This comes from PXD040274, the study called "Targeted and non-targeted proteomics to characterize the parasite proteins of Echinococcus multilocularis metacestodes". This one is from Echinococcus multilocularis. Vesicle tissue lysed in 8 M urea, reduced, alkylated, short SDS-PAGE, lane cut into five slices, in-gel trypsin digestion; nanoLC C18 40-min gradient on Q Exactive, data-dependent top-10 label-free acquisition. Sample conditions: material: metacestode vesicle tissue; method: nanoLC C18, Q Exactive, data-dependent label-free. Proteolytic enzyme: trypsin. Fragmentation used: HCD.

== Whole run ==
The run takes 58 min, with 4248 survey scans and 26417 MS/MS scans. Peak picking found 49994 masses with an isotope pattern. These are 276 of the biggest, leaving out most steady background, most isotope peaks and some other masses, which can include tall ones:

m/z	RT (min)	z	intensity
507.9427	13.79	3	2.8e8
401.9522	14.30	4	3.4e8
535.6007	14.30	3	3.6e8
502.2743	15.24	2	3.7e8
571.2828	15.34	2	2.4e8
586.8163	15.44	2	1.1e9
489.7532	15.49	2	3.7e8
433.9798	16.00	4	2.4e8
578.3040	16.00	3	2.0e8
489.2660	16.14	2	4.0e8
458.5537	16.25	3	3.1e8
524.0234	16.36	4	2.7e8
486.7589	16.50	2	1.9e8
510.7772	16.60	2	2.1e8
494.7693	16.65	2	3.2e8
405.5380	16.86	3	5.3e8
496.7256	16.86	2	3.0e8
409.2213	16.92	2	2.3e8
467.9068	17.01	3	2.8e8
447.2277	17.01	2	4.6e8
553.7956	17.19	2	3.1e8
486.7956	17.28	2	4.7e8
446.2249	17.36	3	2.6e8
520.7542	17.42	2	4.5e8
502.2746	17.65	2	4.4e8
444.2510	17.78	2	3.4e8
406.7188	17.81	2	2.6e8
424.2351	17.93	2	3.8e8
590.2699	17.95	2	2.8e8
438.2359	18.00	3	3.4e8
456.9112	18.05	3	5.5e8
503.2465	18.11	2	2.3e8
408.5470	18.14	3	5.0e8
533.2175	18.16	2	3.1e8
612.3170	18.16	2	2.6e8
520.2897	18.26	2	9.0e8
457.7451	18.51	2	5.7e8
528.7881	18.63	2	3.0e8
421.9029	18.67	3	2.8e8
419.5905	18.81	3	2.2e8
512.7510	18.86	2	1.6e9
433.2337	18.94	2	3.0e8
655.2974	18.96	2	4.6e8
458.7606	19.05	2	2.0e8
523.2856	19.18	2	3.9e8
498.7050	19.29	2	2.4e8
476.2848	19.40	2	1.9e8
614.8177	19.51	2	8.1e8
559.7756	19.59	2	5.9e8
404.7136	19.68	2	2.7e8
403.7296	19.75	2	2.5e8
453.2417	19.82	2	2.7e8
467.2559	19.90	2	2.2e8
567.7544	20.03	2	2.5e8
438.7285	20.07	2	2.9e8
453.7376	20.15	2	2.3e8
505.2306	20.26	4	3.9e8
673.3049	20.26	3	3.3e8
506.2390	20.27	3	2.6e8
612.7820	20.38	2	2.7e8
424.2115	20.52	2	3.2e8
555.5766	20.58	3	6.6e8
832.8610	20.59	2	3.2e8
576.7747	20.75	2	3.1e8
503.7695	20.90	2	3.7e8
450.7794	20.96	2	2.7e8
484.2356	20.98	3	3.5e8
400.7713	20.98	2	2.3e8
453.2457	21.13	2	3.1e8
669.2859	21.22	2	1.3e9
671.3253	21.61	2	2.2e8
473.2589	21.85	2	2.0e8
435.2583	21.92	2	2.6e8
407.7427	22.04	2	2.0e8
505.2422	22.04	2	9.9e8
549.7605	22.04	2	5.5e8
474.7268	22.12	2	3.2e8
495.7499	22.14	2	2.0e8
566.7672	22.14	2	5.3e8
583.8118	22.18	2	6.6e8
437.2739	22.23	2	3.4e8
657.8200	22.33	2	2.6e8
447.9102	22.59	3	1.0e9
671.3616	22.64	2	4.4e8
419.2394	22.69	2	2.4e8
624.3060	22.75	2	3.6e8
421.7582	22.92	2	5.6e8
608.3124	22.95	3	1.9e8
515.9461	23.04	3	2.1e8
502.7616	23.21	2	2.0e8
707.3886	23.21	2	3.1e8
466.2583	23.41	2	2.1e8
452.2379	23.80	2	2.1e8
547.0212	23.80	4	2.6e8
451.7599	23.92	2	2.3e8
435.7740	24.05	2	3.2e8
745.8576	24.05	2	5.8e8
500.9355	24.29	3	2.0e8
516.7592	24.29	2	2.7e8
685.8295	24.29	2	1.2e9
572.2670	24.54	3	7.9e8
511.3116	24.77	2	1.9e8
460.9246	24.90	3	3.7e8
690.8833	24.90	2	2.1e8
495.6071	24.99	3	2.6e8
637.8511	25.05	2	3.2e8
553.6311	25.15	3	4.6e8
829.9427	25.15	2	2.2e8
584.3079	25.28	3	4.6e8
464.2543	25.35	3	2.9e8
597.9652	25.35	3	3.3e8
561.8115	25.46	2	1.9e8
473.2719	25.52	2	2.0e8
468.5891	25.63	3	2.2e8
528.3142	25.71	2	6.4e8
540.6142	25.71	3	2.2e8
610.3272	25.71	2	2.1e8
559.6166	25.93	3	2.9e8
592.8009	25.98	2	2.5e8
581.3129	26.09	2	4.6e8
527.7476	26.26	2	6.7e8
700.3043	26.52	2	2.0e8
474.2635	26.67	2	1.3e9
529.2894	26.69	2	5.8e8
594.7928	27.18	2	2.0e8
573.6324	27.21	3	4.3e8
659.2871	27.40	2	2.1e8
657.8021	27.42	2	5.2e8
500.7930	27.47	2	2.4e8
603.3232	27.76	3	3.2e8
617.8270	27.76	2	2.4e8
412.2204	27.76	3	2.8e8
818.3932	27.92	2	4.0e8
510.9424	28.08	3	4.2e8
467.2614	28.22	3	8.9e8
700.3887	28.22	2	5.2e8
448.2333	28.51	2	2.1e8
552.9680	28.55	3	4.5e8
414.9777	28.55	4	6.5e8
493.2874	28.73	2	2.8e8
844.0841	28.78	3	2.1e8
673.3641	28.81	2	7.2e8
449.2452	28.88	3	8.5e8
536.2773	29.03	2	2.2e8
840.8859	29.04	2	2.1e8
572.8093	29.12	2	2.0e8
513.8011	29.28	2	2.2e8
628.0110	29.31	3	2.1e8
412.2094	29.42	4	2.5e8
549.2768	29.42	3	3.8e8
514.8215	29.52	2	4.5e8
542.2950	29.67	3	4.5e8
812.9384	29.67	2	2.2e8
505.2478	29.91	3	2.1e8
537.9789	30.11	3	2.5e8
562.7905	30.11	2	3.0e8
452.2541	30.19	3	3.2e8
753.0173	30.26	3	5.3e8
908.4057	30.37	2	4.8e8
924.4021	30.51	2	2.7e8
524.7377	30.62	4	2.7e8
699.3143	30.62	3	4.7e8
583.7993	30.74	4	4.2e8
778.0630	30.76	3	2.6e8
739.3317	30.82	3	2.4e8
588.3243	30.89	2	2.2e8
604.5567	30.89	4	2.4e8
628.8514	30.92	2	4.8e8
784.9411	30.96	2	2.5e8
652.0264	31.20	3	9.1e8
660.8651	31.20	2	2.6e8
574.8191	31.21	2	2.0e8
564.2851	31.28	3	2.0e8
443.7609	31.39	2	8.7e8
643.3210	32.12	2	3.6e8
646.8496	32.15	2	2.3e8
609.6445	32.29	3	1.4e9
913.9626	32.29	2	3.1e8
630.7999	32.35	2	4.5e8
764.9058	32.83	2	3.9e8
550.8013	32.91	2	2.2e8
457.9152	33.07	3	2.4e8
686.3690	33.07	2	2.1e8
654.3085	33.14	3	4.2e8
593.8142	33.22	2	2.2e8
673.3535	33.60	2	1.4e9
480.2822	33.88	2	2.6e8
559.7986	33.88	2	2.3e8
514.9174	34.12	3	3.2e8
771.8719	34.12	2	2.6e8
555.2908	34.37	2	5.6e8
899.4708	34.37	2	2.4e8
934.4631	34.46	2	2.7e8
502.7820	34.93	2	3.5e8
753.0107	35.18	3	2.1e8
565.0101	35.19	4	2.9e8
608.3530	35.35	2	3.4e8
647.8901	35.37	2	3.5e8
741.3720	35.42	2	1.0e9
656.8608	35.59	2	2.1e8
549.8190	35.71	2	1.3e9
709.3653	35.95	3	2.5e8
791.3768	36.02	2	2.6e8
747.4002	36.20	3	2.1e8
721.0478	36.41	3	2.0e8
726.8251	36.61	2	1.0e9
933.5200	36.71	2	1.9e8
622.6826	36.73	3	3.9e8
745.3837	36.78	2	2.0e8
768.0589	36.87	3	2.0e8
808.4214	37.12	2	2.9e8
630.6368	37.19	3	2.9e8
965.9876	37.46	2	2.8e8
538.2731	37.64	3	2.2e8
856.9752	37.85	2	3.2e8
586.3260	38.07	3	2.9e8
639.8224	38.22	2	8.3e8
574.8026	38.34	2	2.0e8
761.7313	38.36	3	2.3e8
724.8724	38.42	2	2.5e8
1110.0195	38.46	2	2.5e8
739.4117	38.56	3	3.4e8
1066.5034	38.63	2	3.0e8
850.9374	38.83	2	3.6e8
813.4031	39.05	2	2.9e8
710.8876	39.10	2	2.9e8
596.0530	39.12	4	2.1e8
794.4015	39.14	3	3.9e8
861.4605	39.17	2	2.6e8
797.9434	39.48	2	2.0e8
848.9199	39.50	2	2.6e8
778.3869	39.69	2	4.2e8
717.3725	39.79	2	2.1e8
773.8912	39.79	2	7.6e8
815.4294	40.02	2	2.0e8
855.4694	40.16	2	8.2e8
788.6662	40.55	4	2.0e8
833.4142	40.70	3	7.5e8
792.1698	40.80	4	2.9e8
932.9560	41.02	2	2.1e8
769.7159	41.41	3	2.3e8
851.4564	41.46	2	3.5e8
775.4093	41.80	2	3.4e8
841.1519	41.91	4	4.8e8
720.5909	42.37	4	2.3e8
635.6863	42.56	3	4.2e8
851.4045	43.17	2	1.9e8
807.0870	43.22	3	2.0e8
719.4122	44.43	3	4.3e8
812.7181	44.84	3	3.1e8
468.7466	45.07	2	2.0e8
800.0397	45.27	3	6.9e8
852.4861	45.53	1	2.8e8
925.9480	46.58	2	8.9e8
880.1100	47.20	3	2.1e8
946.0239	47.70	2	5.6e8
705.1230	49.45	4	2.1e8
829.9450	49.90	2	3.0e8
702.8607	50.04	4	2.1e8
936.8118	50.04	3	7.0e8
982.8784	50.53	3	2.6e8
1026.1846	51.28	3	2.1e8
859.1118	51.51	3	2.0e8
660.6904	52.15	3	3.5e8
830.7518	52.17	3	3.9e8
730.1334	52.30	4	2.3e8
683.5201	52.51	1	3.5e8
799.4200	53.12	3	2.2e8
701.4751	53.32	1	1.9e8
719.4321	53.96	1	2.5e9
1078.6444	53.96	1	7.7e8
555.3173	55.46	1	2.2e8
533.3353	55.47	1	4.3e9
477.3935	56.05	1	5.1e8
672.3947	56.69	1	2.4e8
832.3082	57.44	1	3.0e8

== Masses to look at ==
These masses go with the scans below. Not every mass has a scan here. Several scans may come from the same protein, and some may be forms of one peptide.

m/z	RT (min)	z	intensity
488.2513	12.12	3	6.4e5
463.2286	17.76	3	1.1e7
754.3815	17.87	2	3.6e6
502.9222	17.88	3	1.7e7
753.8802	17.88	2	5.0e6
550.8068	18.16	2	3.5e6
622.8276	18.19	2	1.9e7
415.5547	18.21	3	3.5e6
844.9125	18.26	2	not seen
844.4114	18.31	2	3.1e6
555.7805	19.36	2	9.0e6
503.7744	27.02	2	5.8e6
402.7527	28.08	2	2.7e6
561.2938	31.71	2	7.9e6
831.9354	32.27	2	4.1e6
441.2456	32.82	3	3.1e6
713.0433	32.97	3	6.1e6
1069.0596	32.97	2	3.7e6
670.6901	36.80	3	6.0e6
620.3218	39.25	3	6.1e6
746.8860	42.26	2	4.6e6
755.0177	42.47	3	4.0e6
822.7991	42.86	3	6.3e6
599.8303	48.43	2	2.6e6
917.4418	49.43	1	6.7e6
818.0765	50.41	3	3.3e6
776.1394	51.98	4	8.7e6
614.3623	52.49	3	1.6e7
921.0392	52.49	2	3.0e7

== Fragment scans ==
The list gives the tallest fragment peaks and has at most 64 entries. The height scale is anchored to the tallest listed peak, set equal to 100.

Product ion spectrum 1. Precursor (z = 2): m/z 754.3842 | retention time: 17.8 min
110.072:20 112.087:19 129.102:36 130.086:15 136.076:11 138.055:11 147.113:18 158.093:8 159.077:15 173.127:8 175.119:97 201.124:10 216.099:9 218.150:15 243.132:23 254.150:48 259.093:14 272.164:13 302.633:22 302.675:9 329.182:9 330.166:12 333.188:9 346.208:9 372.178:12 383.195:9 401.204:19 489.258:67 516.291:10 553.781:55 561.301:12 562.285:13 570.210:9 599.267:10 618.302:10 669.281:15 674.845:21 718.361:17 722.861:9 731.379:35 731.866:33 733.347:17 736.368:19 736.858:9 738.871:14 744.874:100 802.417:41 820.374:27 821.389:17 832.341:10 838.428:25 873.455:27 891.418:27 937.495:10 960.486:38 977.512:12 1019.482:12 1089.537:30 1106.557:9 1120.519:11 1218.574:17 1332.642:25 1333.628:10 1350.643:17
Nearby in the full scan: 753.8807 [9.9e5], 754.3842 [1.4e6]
Fragment matches: 175.119 y1, 977.512 y9, 489.258 y9^2+, 1106.557 y10, 553.781 y10^2+, 618.302 y11^2+, 674.845 y12^2+, 718.361 y13^2+, 159.077 b2, 272.164 b3, 401.204 b4, 1332.642 b13, 158.093 y1-NH3, 516.291 y4-NH3, 731.379 y6-NH3, 802.417 y7-NH3, 873.455 y8-NH3, 960.486 y9-NH3, 1089.537 y10-NH3, 1218.574 y11-NH3, 254.150 b3-H2O, 383.195 b4-H2O, 599.267 b6-H2O, 744.874 p-H2O^2+, 173.127 int(SL-CO), 201.124 int(SL), 216.099 int(SQ), 243.132 int(LE), 259.093 int(EE), 330.166 int(SLE), 372.178 int(LEE), 112.087 immonium R-NH3
Best hit: ASLEESAASQTTRR via the M+1 peak (probable)

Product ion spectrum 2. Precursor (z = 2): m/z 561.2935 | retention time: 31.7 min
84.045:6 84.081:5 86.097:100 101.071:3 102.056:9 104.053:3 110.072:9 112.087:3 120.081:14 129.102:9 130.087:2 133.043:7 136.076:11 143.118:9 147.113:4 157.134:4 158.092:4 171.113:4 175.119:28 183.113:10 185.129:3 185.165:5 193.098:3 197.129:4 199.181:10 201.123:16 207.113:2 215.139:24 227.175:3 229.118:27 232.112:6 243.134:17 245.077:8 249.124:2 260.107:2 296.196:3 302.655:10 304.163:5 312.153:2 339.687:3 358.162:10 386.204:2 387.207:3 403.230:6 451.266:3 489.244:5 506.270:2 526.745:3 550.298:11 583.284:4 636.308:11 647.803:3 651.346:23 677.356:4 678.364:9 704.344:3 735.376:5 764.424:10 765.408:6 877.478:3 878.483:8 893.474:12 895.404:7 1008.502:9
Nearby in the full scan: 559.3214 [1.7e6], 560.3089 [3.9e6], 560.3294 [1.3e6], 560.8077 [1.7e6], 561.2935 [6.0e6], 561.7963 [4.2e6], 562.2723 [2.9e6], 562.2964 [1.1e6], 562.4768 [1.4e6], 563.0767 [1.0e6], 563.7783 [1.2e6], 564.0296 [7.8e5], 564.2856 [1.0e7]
Fragment matches: 175.119 y1, 304.163 y2, 403.230 y3, 550.298 y4, 651.346 y5, 764.424 y6, 893.474 y7, 1008.502 y8, 229.118 b2, 358.162 b3, 158.092 y1-NH3, 386.204 y3-NH3, 201.123 a2, 197.129 int(LT-H2O), 215.139 int(LT), 243.134 int(EL), 245.077 int(DE), 249.124 int(TF), 84.045 immonium E-H2O, 86.097 immonium L/I, 102.056 immonium E, 112.087 immonium R-NH3, 120.081 immonium F
Best hit: LDELTFVER (confident)

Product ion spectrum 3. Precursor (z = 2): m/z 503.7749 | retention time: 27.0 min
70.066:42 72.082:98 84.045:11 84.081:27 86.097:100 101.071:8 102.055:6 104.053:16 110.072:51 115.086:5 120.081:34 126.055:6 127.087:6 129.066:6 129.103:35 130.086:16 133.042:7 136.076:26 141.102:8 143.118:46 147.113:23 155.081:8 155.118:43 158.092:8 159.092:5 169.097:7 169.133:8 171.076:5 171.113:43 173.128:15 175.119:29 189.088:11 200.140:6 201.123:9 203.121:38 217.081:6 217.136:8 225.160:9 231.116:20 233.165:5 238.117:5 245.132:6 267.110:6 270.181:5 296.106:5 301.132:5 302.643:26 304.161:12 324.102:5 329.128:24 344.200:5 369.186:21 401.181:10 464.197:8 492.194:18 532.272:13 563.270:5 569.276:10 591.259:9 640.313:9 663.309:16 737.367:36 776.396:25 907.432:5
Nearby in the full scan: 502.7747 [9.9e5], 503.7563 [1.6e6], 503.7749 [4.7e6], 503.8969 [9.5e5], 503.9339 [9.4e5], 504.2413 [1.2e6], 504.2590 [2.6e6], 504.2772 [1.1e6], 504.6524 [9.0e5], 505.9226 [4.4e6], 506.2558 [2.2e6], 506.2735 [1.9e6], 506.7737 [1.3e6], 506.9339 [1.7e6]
Fragment matches: 147.113 y1, 569.276 y4, 640.313 y5, 737.367 y6, 369.186 y6^2+, 171.113 b2, 270.181 b3, 129.103 y1-H2O, 130.086 y1-NH3, 143.118 a2, 141.102 int(PA-CO), 169.097 int(PA), 296.106 int(C(cam)Y-CO), 324.102 int(C(cam)Y), 329.128 int(PAC(cam)), 492.194 int(PAC(cam)Y), 591.259 int(PAC(cam)YV), 70.066 immonium P, 72.082 immonium V, 84.081 immonium K-NH3, 86.097 immonium L/I, 133.042 immonium C(cam), 136.076 immonium Y
Best hit: GLVPAC(cam)YVK (confident)

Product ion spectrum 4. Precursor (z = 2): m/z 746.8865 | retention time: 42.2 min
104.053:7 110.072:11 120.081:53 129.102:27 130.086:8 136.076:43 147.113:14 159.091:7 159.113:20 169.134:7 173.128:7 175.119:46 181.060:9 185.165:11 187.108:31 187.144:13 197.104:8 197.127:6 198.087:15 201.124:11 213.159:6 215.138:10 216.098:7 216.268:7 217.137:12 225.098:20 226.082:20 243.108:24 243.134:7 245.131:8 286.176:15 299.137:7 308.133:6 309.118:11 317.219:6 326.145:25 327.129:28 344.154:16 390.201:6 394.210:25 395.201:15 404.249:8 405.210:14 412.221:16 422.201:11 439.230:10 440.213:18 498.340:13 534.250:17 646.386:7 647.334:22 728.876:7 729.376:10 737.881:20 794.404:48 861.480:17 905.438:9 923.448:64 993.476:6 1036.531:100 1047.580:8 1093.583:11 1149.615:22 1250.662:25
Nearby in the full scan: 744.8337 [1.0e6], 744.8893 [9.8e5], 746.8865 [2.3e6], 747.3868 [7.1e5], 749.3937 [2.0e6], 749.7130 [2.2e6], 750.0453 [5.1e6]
Fragment matches: 175.119 y1, 405.210 y3, 534.250 y4, 647.334 y5, 794.404 y6, 923.448 y7, 1036.531 y8, 1149.615 y9, 1250.662 y10, 243.108 b2, 344.154 b3, 905.438 y7-H2O, 225.098 b2-H2O, 226.082 b2-NH3, 326.145 b3-H2O, 327.129 b3-NH3, 439.230 b4-H2O, 440.213 b4-NH3, 737.881 p-H2O^2+, 187.144 int(TI-CO), 197.127 int(TI-H2O), 198.087 int(NT-H2O), 215.138 int(TI), 216.098 int(NT), 243.134 int(LE), 390.201 int(LEF), 120.081 immonium F
Best hit: QNTILEFIETER (confident)

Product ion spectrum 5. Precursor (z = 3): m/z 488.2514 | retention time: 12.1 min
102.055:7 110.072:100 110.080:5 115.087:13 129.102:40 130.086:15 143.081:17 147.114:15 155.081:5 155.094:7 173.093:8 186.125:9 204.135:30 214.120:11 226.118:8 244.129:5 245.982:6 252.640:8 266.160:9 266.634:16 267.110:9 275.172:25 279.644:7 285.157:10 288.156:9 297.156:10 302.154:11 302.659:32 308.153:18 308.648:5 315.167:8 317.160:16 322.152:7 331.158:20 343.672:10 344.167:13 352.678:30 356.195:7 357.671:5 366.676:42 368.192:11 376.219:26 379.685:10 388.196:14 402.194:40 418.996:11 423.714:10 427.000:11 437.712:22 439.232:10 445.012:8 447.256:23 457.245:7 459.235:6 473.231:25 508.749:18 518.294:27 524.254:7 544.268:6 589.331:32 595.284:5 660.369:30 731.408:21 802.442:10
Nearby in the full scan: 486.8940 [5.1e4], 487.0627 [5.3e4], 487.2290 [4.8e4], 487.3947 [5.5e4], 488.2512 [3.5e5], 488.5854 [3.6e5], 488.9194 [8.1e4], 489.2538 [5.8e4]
Fragment matches: 147.114 y1, 204.135 y2, 275.172 y3, 376.219 y4, 447.256 y5, 518.294 y6, 589.331 y7, 660.369 y8, 731.408 y9, 802.442 y10, 266.160 b2, 266.634 b4^2+, 331.158 b5^2+, 366.676 b6^2+, 402.194 b7^2+, 437.712 b8^2+, 473.231 b9^2+, 508.749 b10^2+, 544.268 b11^2+, 129.102 y1-H2O, 130.086 y1-NH3, 186.125 y2-H2O, 457.245 y11-H2O^2+, 322.152 b5-H2O^2+, 357.671 b6-H2O^2+, 115.087 int(AA-CO), 143.081 int(AA), 155.081 int(AT-H2O), 173.093 int(AT), 214.120 int(AAA), 226.118 int(AAT-H2O), 244.129 int(AAT), 267.110 int(EH), 285.157 int(AAAA), 315.167 int(AAAT), 102.055 immonium E, 110.072 immonium H
Best hit: HKEHEAAAAAATAGK (confident)

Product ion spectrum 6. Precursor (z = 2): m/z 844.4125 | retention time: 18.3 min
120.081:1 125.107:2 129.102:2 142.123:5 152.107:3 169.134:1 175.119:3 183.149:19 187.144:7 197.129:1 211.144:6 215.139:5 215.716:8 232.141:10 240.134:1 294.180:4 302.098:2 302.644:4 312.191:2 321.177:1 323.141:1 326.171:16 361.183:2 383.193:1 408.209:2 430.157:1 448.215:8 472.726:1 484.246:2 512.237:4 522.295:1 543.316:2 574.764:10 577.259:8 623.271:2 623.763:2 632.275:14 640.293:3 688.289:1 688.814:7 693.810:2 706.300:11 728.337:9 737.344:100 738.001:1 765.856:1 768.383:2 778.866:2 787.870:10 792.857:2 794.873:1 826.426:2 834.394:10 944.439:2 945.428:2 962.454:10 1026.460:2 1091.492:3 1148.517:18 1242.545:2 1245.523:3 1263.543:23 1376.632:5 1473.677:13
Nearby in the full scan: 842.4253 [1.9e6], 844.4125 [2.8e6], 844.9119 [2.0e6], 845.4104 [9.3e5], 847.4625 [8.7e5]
Fragment matches: 175.119 y1, 232.141 y2, 361.183 y3, 448.215 y4, 577.259 y5, 706.300 y6, 834.394 y7, 962.454 y8, 1091.492 y9, 1148.517 y10, 574.764 y10^2+, 1263.543 y11, 632.275 y11^2+, 1376.632 y12, 688.814 y12^2+, 1473.677 y13, 737.344 y13^2+, 787.870 y14^2+, 215.139 b2, 312.191 b3, 688.289 y6-H2O, 944.439 y8-H2O, 945.428 y8-NH3, 472.726 y8-H2O^2+, 1245.523 y11-H2O, 623.271 y11-H2O^2+, 623.763 y11-NH3^2+, 728.337 y13-H2O^2+, 778.866 y14-H2O^2+, 197.129 b2-H2O, 294.180 b3-H2O, 522.295 b5-H2O, 187.144 a2, 183.149 int(PI-CO), 211.144 int(PI), 302.098 int(DGE), 326.171 int(PID), 383.193 int(PIDG), 430.157 int(DGEQ), 512.237 int(PIDGE), 640.293 int(PIDGEQ)
Best hit: LTPIDGEQKEESEGR (confident)

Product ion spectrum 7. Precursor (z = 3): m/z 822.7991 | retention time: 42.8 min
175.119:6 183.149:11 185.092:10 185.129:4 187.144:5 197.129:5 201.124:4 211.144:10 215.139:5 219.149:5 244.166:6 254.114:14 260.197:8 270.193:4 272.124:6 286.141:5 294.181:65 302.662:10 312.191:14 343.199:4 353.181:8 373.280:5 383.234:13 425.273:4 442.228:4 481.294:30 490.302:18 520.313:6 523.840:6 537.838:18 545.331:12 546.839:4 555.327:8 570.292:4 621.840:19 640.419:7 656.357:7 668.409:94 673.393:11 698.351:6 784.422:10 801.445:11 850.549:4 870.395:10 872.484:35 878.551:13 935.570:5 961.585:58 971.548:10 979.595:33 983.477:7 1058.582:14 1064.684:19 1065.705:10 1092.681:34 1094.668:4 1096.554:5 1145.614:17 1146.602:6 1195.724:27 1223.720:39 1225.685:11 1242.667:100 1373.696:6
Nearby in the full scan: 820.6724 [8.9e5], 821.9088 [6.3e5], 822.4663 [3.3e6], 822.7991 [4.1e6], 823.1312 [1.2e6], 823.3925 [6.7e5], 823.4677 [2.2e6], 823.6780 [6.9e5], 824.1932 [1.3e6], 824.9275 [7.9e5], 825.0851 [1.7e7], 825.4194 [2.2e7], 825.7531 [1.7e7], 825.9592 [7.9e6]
Fragment matches: 260.197 y2, 373.280 y3, 187.144 y3^2+, 545.331 y5, 673.393 y6, 801.445 y7, 872.484 y8, 971.548 y9, 1058.582 y10, 1145.614 y11, 1242.667 y12, 621.840 y12^2+, 1373.696 y13, 270.193 b2, 555.327 b5, 668.409 b6, 383.234 b7^2+, 878.551 b8, 979.595 b9, 490.302 b9^2+, 1092.681 b10, 546.839 b10^2+, 1223.720 b11, 656.357 y6-NH3, 784.422 y7-NH3, 175.119 b3-H2O^2+, 961.585 b9-H2O, 481.294 b9-H2O^2+, 537.838 b10-H2O^2+, 640.419 a6, 850.549 a8, 1064.684 a10, 1195.724 a11, 183.149 int(LP-CO), 185.092 int(PS), 197.129 int(TL-H2O), 211.144 int(LP), 215.139 int(TL), 254.114 int(PSS-H2O), 272.124 int(PSS), 286.141 int(PST), 294.181 int(TLP-H2O), 312.191 int(TLP), 442.228 int(PSSVA), 570.292 int(PSSVAQ)
Best hit: RLPSTLPLTLMPSSVAQQGDLLK via the M+1 peak (confident)

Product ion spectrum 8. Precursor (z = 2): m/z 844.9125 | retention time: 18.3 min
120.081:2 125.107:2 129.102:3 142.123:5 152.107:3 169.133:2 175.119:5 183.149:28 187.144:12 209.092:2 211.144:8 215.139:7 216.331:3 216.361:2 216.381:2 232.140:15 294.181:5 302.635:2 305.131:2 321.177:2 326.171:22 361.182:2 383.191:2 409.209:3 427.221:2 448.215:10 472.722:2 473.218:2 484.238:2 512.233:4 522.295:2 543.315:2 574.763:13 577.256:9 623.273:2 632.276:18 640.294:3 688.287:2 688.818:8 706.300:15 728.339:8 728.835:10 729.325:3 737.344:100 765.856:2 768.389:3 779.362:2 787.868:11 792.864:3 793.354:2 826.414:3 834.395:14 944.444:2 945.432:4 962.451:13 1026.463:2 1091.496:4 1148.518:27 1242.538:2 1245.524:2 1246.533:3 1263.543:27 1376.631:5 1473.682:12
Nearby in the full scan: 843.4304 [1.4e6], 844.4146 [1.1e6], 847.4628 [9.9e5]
Fragment matches: 175.119 y1, 232.140 y2, 361.182 y3, 448.215 y4, 577.256 y5, 706.300 y6, 834.395 y7, 962.451 y8, 1091.496 y9, 1148.518 y10, 574.763 y10^2+, 1263.543 y11, 632.276 y11^2+, 1376.631 y12, 688.818 y12^2+, 1473.682 y13, 737.344 y13^2+, 787.868 y14^2+, 215.139 b2, 688.287 y6-H2O, 944.444 y8-H2O, 945.432 y8-NH3, 472.722 y8-H2O^2+, 473.218 y8-NH3^2+, 1245.524 y11-H2O, 623.273 y11-H2O^2+, 728.339 y13-H2O^2+, 779.362 y14-NH3^2+, 294.181 b3-H2O, 522.295 b5-H2O, 187.144 a2, 183.149 int(PI-CO), 211.144 int(PI), 326.171 int(PID), 383.191 int(PIDG), 427.221 int(TPID), 512.233 int(PIDGE), 640.294 int(PIDGEQ), 728.835 y13-H2O^2+ iso1, 1246.533 y11-H2O iso1
Best hit: LTPIDGEQKEESEGR via the M+1 peak (confident)

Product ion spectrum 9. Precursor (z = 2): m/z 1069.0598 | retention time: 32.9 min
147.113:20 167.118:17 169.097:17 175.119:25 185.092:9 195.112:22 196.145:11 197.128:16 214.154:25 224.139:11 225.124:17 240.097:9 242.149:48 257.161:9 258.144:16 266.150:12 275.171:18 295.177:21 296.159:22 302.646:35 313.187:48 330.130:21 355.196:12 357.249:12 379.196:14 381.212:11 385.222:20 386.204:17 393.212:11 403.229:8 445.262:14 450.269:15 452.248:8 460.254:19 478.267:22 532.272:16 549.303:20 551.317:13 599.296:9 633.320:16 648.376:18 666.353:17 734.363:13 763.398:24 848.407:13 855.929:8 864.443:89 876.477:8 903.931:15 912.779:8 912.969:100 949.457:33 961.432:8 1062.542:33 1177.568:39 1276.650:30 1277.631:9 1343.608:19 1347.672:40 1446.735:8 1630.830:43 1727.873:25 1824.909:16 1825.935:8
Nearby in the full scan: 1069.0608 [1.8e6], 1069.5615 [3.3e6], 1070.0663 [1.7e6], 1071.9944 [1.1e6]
Fragment matches: 147.113 y1, 275.171 y2, 403.229 y3, 532.272 y4, 633.320 y5, 734.363 y6, 848.407 y7, 949.457 y8, 1062.542 y9, 1177.568 y10, 1347.672 y12, 1446.735 y13, 1630.830 y15, 1727.873 y16, 864.443 y16^2+, 912.969 y17^2+, 242.149 b2, 313.187 b3, 257.161 y2-H2O, 258.144 y2-NH3, 385.222 y3-H2O, 386.204 y3-NH3, 855.929 y16-NH3^2+, 224.139 b2-H2O, 225.124 b2-NH3, 295.177 b3-H2O, 296.159 b3-NH3, 393.212 b4-NH3, 214.154 a2, 167.118 int(PP-CO), 169.097 int(AP), 185.092 int(PS), 195.112 int(PP), 266.150 int(APP), 355.196 int(PSVA), 379.196 int(PPPS), 381.212 int(PPSV), 452.248 int(PPSVA), 478.267 int(PPPSV), 549.303 int(PPPSVA), 551.317 int(PPSVAV)
Best hit: QLAPPPSVAVDITNTTEQQK (confident)

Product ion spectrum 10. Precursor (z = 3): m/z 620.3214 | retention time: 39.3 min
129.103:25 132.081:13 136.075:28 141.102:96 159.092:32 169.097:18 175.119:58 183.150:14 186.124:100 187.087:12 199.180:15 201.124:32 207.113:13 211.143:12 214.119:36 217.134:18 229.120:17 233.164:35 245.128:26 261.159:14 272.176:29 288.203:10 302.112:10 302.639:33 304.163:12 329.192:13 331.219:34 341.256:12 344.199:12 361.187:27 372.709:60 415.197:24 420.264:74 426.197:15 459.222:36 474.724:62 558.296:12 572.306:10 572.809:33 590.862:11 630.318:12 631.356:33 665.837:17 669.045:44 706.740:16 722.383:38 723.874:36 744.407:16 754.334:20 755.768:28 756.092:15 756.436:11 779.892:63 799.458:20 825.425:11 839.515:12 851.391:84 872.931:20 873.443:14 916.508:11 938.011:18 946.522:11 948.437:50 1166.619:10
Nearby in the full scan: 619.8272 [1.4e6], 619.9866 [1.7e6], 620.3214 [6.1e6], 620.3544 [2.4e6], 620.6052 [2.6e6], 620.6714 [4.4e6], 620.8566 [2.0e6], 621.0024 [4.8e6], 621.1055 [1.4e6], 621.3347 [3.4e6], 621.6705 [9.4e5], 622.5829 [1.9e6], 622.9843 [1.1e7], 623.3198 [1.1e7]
Fragment matches: 175.119 y1, 331.219 y2, 344.199 y5^2+, 744.407 y6, 372.709 y6^2+, 572.809 y10^2+, 630.318 y11^2+, 665.837 y12^2+, 722.383 y13^2+, 779.892 y14^2+, 872.931 y15^2+, 415.197 b3, 272.176 a2, 159.092 immonium W
Best hit: IWDLADLTADGQLDRR via the M+1 peak (confident)

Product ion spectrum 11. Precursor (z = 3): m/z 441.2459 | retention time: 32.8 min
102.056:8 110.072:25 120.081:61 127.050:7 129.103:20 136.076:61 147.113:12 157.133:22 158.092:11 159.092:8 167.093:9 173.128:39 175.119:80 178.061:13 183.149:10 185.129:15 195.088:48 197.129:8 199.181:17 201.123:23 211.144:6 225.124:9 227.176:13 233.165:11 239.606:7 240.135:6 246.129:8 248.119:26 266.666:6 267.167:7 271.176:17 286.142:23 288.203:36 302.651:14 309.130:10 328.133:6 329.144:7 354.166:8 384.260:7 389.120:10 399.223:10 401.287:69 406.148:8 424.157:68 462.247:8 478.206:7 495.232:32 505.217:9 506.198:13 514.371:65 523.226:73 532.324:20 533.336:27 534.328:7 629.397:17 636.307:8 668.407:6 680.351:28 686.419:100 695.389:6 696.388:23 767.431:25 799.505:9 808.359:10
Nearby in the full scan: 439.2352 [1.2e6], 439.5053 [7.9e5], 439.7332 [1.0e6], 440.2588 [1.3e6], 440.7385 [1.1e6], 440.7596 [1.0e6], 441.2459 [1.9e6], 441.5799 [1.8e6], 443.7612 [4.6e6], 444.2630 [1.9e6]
Fragment matches: 175.119 y1, 288.203 y2, 401.287 y3, 514.371 y4, 629.397 y5, 686.419 y6, 799.505 y7, 195.088 b2, 309.130 b3, 424.157 b4, 523.226 b5, 636.307 b6, 808.359 b8, 158.092 y1-NH3, 271.176 y2-NH3, 384.260 y3-NH3, 668.407 y6-H2O, 406.148 b4-H2O, 505.217 b5-H2O, 506.198 b5-NH3, 167.093 a2, 495.232 a5, 199.181 int(IL-CO), 227.176 int(IL), 286.142 int(IGD), 329.144 int(NDV), 399.223 int(IGDI), 110.072 immonium H
Best hit: GHNDVIGDILIR (confident)

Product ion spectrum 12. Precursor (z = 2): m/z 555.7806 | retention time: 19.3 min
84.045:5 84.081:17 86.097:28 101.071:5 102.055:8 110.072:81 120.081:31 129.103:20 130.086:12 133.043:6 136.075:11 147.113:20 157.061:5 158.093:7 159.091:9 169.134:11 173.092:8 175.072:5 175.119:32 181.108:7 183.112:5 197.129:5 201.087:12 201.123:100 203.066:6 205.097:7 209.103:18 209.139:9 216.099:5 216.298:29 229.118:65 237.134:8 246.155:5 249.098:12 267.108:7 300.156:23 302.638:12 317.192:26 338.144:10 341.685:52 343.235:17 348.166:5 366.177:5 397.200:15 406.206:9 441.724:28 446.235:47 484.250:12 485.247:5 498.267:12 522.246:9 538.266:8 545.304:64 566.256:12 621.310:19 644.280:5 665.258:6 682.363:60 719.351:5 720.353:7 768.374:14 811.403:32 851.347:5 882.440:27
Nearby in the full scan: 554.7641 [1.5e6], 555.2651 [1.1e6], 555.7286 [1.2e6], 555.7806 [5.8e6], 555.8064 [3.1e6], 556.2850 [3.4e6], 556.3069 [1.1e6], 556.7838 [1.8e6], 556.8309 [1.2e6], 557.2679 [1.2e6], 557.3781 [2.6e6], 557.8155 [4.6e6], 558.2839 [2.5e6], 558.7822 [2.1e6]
Fragment matches: 175.119 y1, 246.155 y2, 317.192 y3, 446.235 y4, 545.304 y5, 682.363 y6, 341.685 y6^2+, 811.403 y7, 406.206 y7^2+, 882.440 y8, 441.724 y8^2+, 498.267 y9^2+, 229.118 b2, 300.156 b3, 566.256 b5, 158.093 y1-NH3, 397.200 y7-H2O^2+, 201.123 a2, 173.092 int(AE-CO), 201.087 int(AE), 209.139 int(HV-CO), 237.134 int(HV), 249.098 int(EH-H2O), 267.108 int(EH), 338.144 int(AEH), 348.166 int(EHV-H2O), 366.177 int(EHV), 84.045 immonium E-H2O, 86.097 immonium L/I, 102.055 immonium E, 110.072 immonium H
Best hit: DLAEHVEAAR (confident)

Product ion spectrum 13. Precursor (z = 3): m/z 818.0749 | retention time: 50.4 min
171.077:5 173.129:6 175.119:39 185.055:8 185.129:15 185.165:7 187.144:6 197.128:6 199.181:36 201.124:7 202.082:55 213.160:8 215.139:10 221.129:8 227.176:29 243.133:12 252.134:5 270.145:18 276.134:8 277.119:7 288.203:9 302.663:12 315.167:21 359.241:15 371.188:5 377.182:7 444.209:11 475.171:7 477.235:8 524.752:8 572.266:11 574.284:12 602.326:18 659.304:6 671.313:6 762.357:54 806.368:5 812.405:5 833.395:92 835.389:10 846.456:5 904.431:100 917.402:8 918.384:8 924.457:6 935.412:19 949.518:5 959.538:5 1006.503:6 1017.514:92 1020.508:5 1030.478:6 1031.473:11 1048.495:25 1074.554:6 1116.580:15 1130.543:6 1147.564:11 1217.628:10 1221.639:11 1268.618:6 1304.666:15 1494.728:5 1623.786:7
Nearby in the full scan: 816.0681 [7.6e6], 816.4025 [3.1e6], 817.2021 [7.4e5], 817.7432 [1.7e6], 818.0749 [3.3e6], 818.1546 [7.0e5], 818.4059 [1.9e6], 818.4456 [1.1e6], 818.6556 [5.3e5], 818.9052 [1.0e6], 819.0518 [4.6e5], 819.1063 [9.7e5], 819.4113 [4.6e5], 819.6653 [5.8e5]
Fragment matches: 175.119 y1, 288.203 y2, 359.241 y3, 602.326 y5, 762.357 y6, 833.395 y7, 904.431 y8, 1017.514 y9, 1116.580 y10, 1217.628 y11, 1304.666 y12, 202.082 b2, 315.167 b3, 444.209 b4, 572.266 b5, 659.304 b6, 806.368 b7, 935.412 b8, 1048.495 b9, 1147.564 b10, 185.055 b2-NH3, 917.402 b8-H2O, 918.384 b8-NH3, 1030.478 b9-H2O, 1031.473 b9-NH3, 1130.543 b10-NH3, 173.129 int(TV-CO), 185.129 int(LA), 185.165 int(LV-CO), 201.124 int(TV), 213.160 int(LV), 215.139 int(LE-CO), 243.133 int(LE), 277.119 int(FE), 477.235 int(SFEL)
Best hit: SNLEQSFELVSTVLAAC(cam)NEAIR via the M+1 peak (confident)

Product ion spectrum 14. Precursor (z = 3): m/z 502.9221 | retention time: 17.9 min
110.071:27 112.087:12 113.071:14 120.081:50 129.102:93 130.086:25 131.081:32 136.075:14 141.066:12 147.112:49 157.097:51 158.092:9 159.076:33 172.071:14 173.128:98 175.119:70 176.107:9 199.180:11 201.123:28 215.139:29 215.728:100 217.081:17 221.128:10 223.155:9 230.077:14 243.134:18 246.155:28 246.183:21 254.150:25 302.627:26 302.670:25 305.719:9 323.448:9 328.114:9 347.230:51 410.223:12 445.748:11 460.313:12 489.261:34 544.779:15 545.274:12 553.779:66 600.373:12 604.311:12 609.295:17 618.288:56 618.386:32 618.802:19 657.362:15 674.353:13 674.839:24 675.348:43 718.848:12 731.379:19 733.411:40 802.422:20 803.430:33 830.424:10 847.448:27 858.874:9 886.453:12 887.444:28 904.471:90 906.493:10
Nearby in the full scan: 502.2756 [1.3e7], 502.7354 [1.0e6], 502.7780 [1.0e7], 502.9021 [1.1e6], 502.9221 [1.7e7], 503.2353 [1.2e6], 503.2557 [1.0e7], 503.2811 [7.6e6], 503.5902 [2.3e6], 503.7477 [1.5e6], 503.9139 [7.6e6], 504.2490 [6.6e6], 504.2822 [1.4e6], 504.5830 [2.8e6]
Fragment matches: 175.119 y1, 410.223 y7^2+, 445.748 y8^2+, 489.261 y9^2+, 553.779 y10^2+, 674.839 y12^2+, 159.076 b2, 158.092 y1-NH3, 731.379 y6-NH3, 802.422 y7-NH3, 544.779 y10-H2O^2+, 545.274 y10-NH3^2+, 609.295 y11-H2O^2+, 141.066 b2-H2O, 254.150 b3-H2O, 131.081 a2, 112.087 immonium R-NH3
Best hit: ASLEESAASQTTRR (probable)
Probably mixed in: VGNDGTITVK/2 at m/z 502.27, with 147.112 y1, 157.097 b2, 246.183 y2, 347.230 y3, 460.313 y4, 733.411 y7, 847.448 y8, 904.471 y9

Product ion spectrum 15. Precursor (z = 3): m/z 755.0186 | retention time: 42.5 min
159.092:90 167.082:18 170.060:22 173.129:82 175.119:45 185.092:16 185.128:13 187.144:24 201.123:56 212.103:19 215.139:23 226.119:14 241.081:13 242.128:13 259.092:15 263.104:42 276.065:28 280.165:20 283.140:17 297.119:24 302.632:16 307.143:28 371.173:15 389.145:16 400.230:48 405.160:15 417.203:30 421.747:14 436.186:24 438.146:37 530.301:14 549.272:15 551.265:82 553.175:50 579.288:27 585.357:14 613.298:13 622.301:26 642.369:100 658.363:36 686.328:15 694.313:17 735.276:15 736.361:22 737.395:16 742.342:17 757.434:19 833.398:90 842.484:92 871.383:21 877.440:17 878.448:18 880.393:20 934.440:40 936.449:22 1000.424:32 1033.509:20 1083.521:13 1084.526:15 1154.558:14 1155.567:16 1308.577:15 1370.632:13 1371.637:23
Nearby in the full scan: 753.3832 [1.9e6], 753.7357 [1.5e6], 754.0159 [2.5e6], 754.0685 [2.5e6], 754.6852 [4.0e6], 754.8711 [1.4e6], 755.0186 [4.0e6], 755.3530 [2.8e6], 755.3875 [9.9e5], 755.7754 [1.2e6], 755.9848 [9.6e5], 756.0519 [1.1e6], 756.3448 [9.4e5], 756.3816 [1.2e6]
Fragment matches: 175.119 y1, 579.288 y4, 694.313 y5, 936.449 y7, 1083.521 y8, 1154.558 y9, 1370.632 y11, 871.383 y14-NH3^2+, 371.173 b3-H2O, 159.092 immonium W, 1084.526 y8 iso1, 1155.567 y9 iso1, 1371.637 y11 iso1
Best hit: WTTLC(cam)DISEAFNKDFQER via the M+3 peak (probable)

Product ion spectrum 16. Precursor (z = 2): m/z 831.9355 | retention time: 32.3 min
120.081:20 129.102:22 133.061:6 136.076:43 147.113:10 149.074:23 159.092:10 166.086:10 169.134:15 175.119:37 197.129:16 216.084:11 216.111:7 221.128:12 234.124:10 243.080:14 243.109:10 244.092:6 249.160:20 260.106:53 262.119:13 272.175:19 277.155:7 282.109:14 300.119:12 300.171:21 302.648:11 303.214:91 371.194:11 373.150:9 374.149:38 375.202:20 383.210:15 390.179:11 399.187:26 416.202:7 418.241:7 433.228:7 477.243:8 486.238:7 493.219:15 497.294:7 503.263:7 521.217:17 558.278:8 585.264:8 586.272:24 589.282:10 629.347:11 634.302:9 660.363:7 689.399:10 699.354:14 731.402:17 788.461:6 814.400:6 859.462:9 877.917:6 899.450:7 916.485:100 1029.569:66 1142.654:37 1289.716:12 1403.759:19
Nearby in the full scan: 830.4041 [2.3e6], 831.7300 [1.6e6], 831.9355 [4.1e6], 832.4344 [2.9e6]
Fragment matches: 175.119 y1, 303.214 y2, 418.241 y3, 660.363 y5, 731.402 y6, 859.462 y7, 916.485 y8, 1029.569 y9, 1142.654 y10, 1289.716 y11, 1403.759 y12, 260.106 b2, 374.149 b3, 521.217 b4, 634.302 b5, 899.450 y8-NH3, 243.080 b2-NH3, 493.219 a4, 234.124 int(NF-CO), 243.109 int(QN), 262.119 int(NF), 375.202 int(NFL), 390.179 int(QNF), 503.263 int(QNFL), 120.081 immonium F
Best hit: MQNFLLGQAELDKR (confident)

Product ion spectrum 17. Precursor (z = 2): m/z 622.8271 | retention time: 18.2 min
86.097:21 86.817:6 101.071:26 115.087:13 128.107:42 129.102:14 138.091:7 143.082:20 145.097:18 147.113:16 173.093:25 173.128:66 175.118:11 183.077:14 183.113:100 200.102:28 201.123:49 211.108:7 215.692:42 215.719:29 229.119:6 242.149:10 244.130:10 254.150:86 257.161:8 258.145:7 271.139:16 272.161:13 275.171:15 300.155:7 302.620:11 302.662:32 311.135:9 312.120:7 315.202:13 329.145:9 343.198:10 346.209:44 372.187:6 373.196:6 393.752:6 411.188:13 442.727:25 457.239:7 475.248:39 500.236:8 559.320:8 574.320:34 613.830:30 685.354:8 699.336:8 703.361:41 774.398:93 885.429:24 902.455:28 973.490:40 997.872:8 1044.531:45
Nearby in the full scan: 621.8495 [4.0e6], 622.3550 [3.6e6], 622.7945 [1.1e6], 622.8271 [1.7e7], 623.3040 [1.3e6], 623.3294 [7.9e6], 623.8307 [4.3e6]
Fragment matches: 147.113 y1, 275.171 y2, 346.209 y3, 475.248 y4, 574.320 y5, 703.361 y6, 774.398 y7, 902.455 y8, 973.490 y9, 1044.531 y10, 201.123 b2, 272.161 b3, 343.198 b4, 129.102 y1-H2O, 257.161 y2-H2O, 258.145 y2-NH3, 457.239 y4-H2O, 685.354 y6-H2O, 885.429 y8-NH3, 442.727 y8-H2O^2+, 183.113 b2-H2O, 254.150 b3-H2O, 173.128 a2, 315.202 a4, 115.087 int(AA-CO), 143.082 int(AA), 145.097 int(TA-CO), 173.093 int(TA), 200.102 int(AQ), 211.108 int(EV-H2O), 229.119 int(EV), 244.130 int(TAA), 271.139 int(AAQ), 300.155 int(AEV), 311.135 int(QAE-H2O), 329.145 int(QAE), 372.187 int(TAAQ), 101.071 immonium Q
Best hit: VTAAQAEVEAQK (confident)

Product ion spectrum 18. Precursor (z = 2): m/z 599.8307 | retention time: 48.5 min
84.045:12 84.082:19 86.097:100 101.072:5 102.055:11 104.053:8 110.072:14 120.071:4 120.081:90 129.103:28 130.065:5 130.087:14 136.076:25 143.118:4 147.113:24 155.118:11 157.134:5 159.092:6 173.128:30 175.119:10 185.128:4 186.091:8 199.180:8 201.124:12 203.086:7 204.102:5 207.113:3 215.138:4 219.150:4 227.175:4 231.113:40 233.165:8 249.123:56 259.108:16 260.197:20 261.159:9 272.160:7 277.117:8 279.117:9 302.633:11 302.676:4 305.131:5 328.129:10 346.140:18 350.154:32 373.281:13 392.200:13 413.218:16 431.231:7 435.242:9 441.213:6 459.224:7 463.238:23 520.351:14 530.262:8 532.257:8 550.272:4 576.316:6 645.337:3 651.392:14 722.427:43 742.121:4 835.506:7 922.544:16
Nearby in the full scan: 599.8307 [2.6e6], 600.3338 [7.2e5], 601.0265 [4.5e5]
Fragment matches: 147.113 y1, 260.197 y2, 373.281 y3, 520.351 y4, 651.392 y5, 722.427 y6, 835.506 y7, 922.544 y8, 277.117 b2, 129.103 y1-H2O, 130.087 y1-NH3, 259.108 b2-H2O, 346.140 b3-H2O, 459.224 b4-H2O, 530.262 b5-H2O, 102.055 a1, 249.123 a2, 157.134 int(IA-CO), 173.128 int(SI-CO), 185.128 int(IA), 199.180 int(LI-CO), 201.124 int(SI), 203.086 int(AM), 227.175 int(LI), 233.165 int(FL-CO), 261.159 int(FL), 272.160 int(SIA), 279.117 int(MF), 350.154 int(AMF), 392.200 int(MFL), 463.238 int(IAMF), 84.045 immonium E-H2O, 84.082 immonium K-NH3, 86.097 immonium L/I, 104.053 immonium M, 120.081 immonium F
Best hit: EFSIAMFLIK (confident)

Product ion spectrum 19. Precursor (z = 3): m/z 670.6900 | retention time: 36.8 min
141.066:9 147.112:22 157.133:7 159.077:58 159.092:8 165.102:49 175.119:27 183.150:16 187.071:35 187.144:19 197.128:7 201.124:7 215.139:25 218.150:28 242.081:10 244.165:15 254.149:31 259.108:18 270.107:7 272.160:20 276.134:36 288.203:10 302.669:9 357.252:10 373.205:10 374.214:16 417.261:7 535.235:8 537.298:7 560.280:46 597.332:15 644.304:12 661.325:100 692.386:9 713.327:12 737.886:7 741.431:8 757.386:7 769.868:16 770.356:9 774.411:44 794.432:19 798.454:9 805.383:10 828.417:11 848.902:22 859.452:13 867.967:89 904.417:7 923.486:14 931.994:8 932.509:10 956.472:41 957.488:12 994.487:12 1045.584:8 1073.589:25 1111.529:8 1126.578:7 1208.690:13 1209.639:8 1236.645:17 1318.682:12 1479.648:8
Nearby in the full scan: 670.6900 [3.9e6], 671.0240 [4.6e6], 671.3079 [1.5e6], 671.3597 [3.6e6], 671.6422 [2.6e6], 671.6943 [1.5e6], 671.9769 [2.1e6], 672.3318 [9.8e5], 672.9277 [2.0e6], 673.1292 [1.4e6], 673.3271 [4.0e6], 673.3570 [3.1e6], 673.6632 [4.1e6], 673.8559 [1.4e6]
Fragment matches: 175.119 y1, 374.214 y3, 560.280 y5, 661.325 y6, 774.411 y7, 994.487 y9, 1318.682 y12, 737.886 y13^2+, 794.432 y14^2+, 867.967 y15^2+, 931.994 y16^2+, 276.134 b2, 692.386 b5, 1073.589 b9, 537.298 b9^2+, 1236.645 b10, 644.304 y6-NH3, 757.386 y7-NH3, 859.452 y15-NH3^2+, 923.486 y16-NH3^2+, 259.108 b2-NH3, 141.066 int(TG-H2O), 159.077 int(TG), 187.071 int(GE), 187.144 int(IT-CO), 197.128 int(IT-H2O), 215.139 int(IT), 254.149 int(ITG-H2O), 272.160 int(ITG), 417.261 int(FLR)
Best hit: FQFLRPINGYITGEQAR (confident)

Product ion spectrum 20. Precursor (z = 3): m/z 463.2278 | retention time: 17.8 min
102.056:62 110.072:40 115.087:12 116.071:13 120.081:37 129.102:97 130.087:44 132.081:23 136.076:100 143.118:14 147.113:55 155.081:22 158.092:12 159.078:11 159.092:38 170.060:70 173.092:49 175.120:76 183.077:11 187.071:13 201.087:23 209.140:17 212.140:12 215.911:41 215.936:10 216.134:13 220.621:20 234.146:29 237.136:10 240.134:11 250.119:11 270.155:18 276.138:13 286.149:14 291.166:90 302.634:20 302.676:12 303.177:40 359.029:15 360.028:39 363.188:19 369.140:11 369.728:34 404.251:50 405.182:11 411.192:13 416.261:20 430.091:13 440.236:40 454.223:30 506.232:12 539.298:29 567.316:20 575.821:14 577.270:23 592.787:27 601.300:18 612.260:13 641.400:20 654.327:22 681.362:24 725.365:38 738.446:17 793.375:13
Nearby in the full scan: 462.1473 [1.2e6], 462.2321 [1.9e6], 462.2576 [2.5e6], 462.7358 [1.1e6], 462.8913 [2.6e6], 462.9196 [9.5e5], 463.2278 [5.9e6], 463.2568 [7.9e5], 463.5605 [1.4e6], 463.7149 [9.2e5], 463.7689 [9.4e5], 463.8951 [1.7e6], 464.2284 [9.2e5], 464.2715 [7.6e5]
Fragment matches: 175.120 y1, 303.177 y2, 416.261 y3, 601.300 y9^2+, 158.092 y1-NH3, 286.149 y2-NH3, 592.787 y9-NH3^2+, 454.223 b3-NH3, 102.056 immonium E, 159.092 immonium W
Best hit: WQREDEQLQR (probable)
Probably mixed in: M(ox)KETAENYLGSK/3 at m/z 462.89, with 147.113 y1, 234.146 y2, 276.138 b2, 291.166 y3, 404.251 y4, 405.182 b3, 567.316 y5

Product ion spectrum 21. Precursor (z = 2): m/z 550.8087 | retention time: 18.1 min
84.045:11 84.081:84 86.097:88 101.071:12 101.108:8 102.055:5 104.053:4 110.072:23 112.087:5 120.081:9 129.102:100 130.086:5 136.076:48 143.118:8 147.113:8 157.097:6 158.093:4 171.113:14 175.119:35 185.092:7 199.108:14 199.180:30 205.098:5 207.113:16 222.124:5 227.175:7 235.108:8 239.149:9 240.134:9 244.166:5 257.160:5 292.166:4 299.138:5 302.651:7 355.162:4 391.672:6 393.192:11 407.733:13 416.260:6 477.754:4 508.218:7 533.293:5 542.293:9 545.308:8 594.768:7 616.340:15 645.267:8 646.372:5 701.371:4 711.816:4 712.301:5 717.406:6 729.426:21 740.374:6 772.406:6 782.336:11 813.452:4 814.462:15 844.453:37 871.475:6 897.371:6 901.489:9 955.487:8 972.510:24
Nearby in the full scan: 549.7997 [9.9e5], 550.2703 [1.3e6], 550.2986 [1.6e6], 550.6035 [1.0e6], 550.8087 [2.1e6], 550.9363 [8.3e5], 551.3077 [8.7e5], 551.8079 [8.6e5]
Fragment matches: 175.119 y1, 416.260 y3, 545.308 y4, 616.340 y5, 729.426 y6, 844.453 y7, 972.510 y8, 257.160 b2, 158.093 y1-NH3, 955.487 y8-NH3, 477.754 y8-H2O^2+, 239.149 b2-H2O, 240.134 b2-NH3, 355.162 b3-NH3, 101.108 a1, 542.293 p-NH3^2+, 84.045 immonium E-H2O, 84.081 immonium K-NH3, 86.097 immonium L/I, 101.071 immonium Q, 102.055 immonium E, 112.087 immonium R-NH3
Best hit: KQDLAEQLR (confident)

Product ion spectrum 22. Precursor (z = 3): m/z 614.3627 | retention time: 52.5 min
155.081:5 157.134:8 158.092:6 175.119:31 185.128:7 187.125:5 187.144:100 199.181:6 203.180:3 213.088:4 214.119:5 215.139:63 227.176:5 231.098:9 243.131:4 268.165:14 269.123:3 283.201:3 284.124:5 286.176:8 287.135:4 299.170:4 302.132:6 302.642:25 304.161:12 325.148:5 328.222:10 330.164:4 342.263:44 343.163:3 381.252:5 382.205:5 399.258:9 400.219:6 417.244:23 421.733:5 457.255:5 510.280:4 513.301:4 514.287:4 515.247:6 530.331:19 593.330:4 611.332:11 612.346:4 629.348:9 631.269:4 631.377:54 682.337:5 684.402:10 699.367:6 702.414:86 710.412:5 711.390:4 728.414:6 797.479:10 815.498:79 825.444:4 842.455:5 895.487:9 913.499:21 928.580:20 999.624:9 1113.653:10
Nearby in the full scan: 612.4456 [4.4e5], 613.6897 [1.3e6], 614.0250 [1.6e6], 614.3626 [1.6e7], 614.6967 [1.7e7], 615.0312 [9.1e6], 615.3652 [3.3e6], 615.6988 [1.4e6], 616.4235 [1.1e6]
Fragment matches: 175.119 y1, 304.161 y2, 417.244 y3, 530.331 y4, 631.377 y5, 702.414 y6, 815.498 y7, 928.580 y8, 999.624 y9, 1113.653 y10, 215.139 b2, 328.222 b3, 399.258 b4, 629.348 b6, 728.414 b7, 842.455 b8, 913.499 b9, 158.092 y1-NH3, 287.135 y2-NH3, 400.219 y3-NH3, 513.301 y4-NH3, 684.402 y6-H2O, 797.479 y7-H2O, 381.252 b4-H2O, 611.332 b6-H2O, 710.412 b7-H2O, 825.444 b8-NH3, 895.487 b9-H2O, 187.144 a2, 157.134 int(LA-CO), 185.128 int(LA), 199.181 int(LL-CO), 213.088 int(TE-H2O), 214.119 int(VN), 227.176 int(LL), 231.098 int(TE), 243.131 int(LE), 268.165 int(LAT-H2O), 284.124 int(ATE-H2O), 286.176 int(LAT), 299.170 int(NAL), 302.132 int(ATE), 325.148 int(EVN-H2O), 330.164 int(TEV), 343.163 int(EVN)
Best hit: TLLATEVNALLATLLER (confident)

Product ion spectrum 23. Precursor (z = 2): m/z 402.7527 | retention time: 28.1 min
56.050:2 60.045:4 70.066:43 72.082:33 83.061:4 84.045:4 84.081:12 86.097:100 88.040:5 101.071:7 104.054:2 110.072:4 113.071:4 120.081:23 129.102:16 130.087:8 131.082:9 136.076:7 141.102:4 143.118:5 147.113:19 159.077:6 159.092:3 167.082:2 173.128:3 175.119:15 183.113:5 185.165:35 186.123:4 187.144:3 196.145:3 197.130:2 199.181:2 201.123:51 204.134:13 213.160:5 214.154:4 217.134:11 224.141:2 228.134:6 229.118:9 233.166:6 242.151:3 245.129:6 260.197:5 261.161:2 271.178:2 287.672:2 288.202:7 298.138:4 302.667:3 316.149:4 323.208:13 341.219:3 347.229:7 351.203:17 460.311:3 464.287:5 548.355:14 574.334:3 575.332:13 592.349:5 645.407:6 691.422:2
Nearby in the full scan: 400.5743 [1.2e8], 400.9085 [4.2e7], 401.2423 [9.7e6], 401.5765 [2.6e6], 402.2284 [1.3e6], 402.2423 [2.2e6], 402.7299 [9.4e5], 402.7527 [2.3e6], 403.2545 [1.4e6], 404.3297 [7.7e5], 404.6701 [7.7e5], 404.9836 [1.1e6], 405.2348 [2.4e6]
Fragment matches: 147.113 y1, 204.134 y2, 351.203 y3, 464.287 y4, 592.349 y5, 213.160 b2, 341.219 b3, 129.102 y1-H2O, 130.087 y1-NH3, 186.123 y2-H2O, 323.208 b3-H2O, 185.165 a2, 214.154 int(QI-CO), 228.134 int(VQ), 233.166 int(IF-CO), 242.151 int(QI), 261.161 int(IF), 72.082 immonium V, 84.045 immonium Q-NH3, 84.081 immonium K-NH3, 86.097 immonium L/I, 101.071 immonium Q, 120.081 immonium F
Best hit: LVQIFGK (confident)

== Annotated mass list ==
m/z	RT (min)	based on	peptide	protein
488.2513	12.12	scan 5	HKEHEAAAAAATAGK	Intersectin 2 (A0A068Y3U7)
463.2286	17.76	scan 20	WQREDEQLQR	Intersectin 2 (A0A068Y3U7)
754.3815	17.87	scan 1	ASLEESAASQTTRR via the M+1 peak	Intersectin 2 (A0A068Y3U7)
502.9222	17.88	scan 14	ASLEESAASQTTRR	Intersectin 2 (A0A068Y3U7)
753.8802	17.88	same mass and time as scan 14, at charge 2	ASLEESAASQTTRR	Intersectin 2 (A0A068Y3U7)
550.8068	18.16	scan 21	KQDLAEQLR	Intersectin 2 (A0A068Y3U7)
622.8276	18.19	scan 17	VTAAQAEVEAQK	Intersectin 2 (A0A068Y3U7)
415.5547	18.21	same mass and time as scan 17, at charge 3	VTAAQAEVEAQK	Intersectin 2 (A0A068Y3U7)
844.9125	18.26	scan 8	LTPIDGEQKEESEGR via the M+1 peak	Intersectin 2 (A0A068Y3U7)
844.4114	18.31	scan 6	LTPIDGEQKEESEGR	Intersectin 2 (A0A068Y3U7)
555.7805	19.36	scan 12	DLAEHVEAAR	Intersectin 2 (A0A068Y3U7)
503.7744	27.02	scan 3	GLVPAC(cam)YVK	Intersectin 2 (A0A068Y3U7)
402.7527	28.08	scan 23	LVQIFGK	Intersectin 2 (A0A068Y3U7)
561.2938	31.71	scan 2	LDELTFVER	Intersectin 2 (A0A068Y3U7)
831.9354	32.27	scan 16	MQNFLLGQAELDKR	Intersectin 2 (A0A068Y3U7)
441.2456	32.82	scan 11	GHNDVIGDILIR	Intersectin 2 (A0A068Y3U7)
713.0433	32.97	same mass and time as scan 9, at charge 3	QLAPPPSVAVDITNTTEQQK	Intersectin 2 (A0A068Y3U7)
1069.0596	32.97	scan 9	QLAPPPSVAVDITNTTEQQK	Intersectin 2 (A0A068Y3U7)
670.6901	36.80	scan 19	FQFLRPINGYITGEQAR	Intersectin 2 (A0A068Y3U7)
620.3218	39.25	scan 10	IWDLADLTADGQLDRR via the M+1 peak	Intersectin 2 (A0A068Y3U7)
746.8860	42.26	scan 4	QNTILEFIETER	Intersectin 2 (A0A068Y3U7)
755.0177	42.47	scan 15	WTTLC(cam)DISEAFNKDFQER via the M+3 peak	Intersectin 2 (A0A068Y3U7)
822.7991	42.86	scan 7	RLPSTLPLTLMPSSVAQQGDLLK via the M+1 peak	Intersectin 2 (A0A068Y3U7)
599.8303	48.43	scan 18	EFSIAMFLIK	Intersectin 2 (A0A068Y3U7)
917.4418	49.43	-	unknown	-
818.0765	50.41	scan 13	SNLEQSFELVSTVLAAC(cam)NEAIR via the M+1 peak	Intersectin 2 (A0A068Y3U7)
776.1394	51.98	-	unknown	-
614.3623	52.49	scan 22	TLLATEVNALLATLLER	Intersectin 2 (A0A068Y3U7)
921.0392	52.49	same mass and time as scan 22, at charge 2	TLLATEVNALLATLLER	Intersectin 2 (A0A068Y3U7)

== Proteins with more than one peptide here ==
- Scans 1, 2, 3, 4, 5, 6, 7, 8, 9, 10, 11, 12, 13, 14, 15, 16, 17, 18, 19, 20, 21, 22 and 23: 21 peptides of Intersectin 2 (EmuJ_000513400, A0A068Y3U7). These scans cover residues 21-37, 53-78, 211-248, 256-278, 373-386, 393-404, 423-432, 438-467, 516-532, 544-558, 592-600, 627-635, 1056-1067, 1094-1118, 1125-1136 and 1219-1240 of its 1640 residues.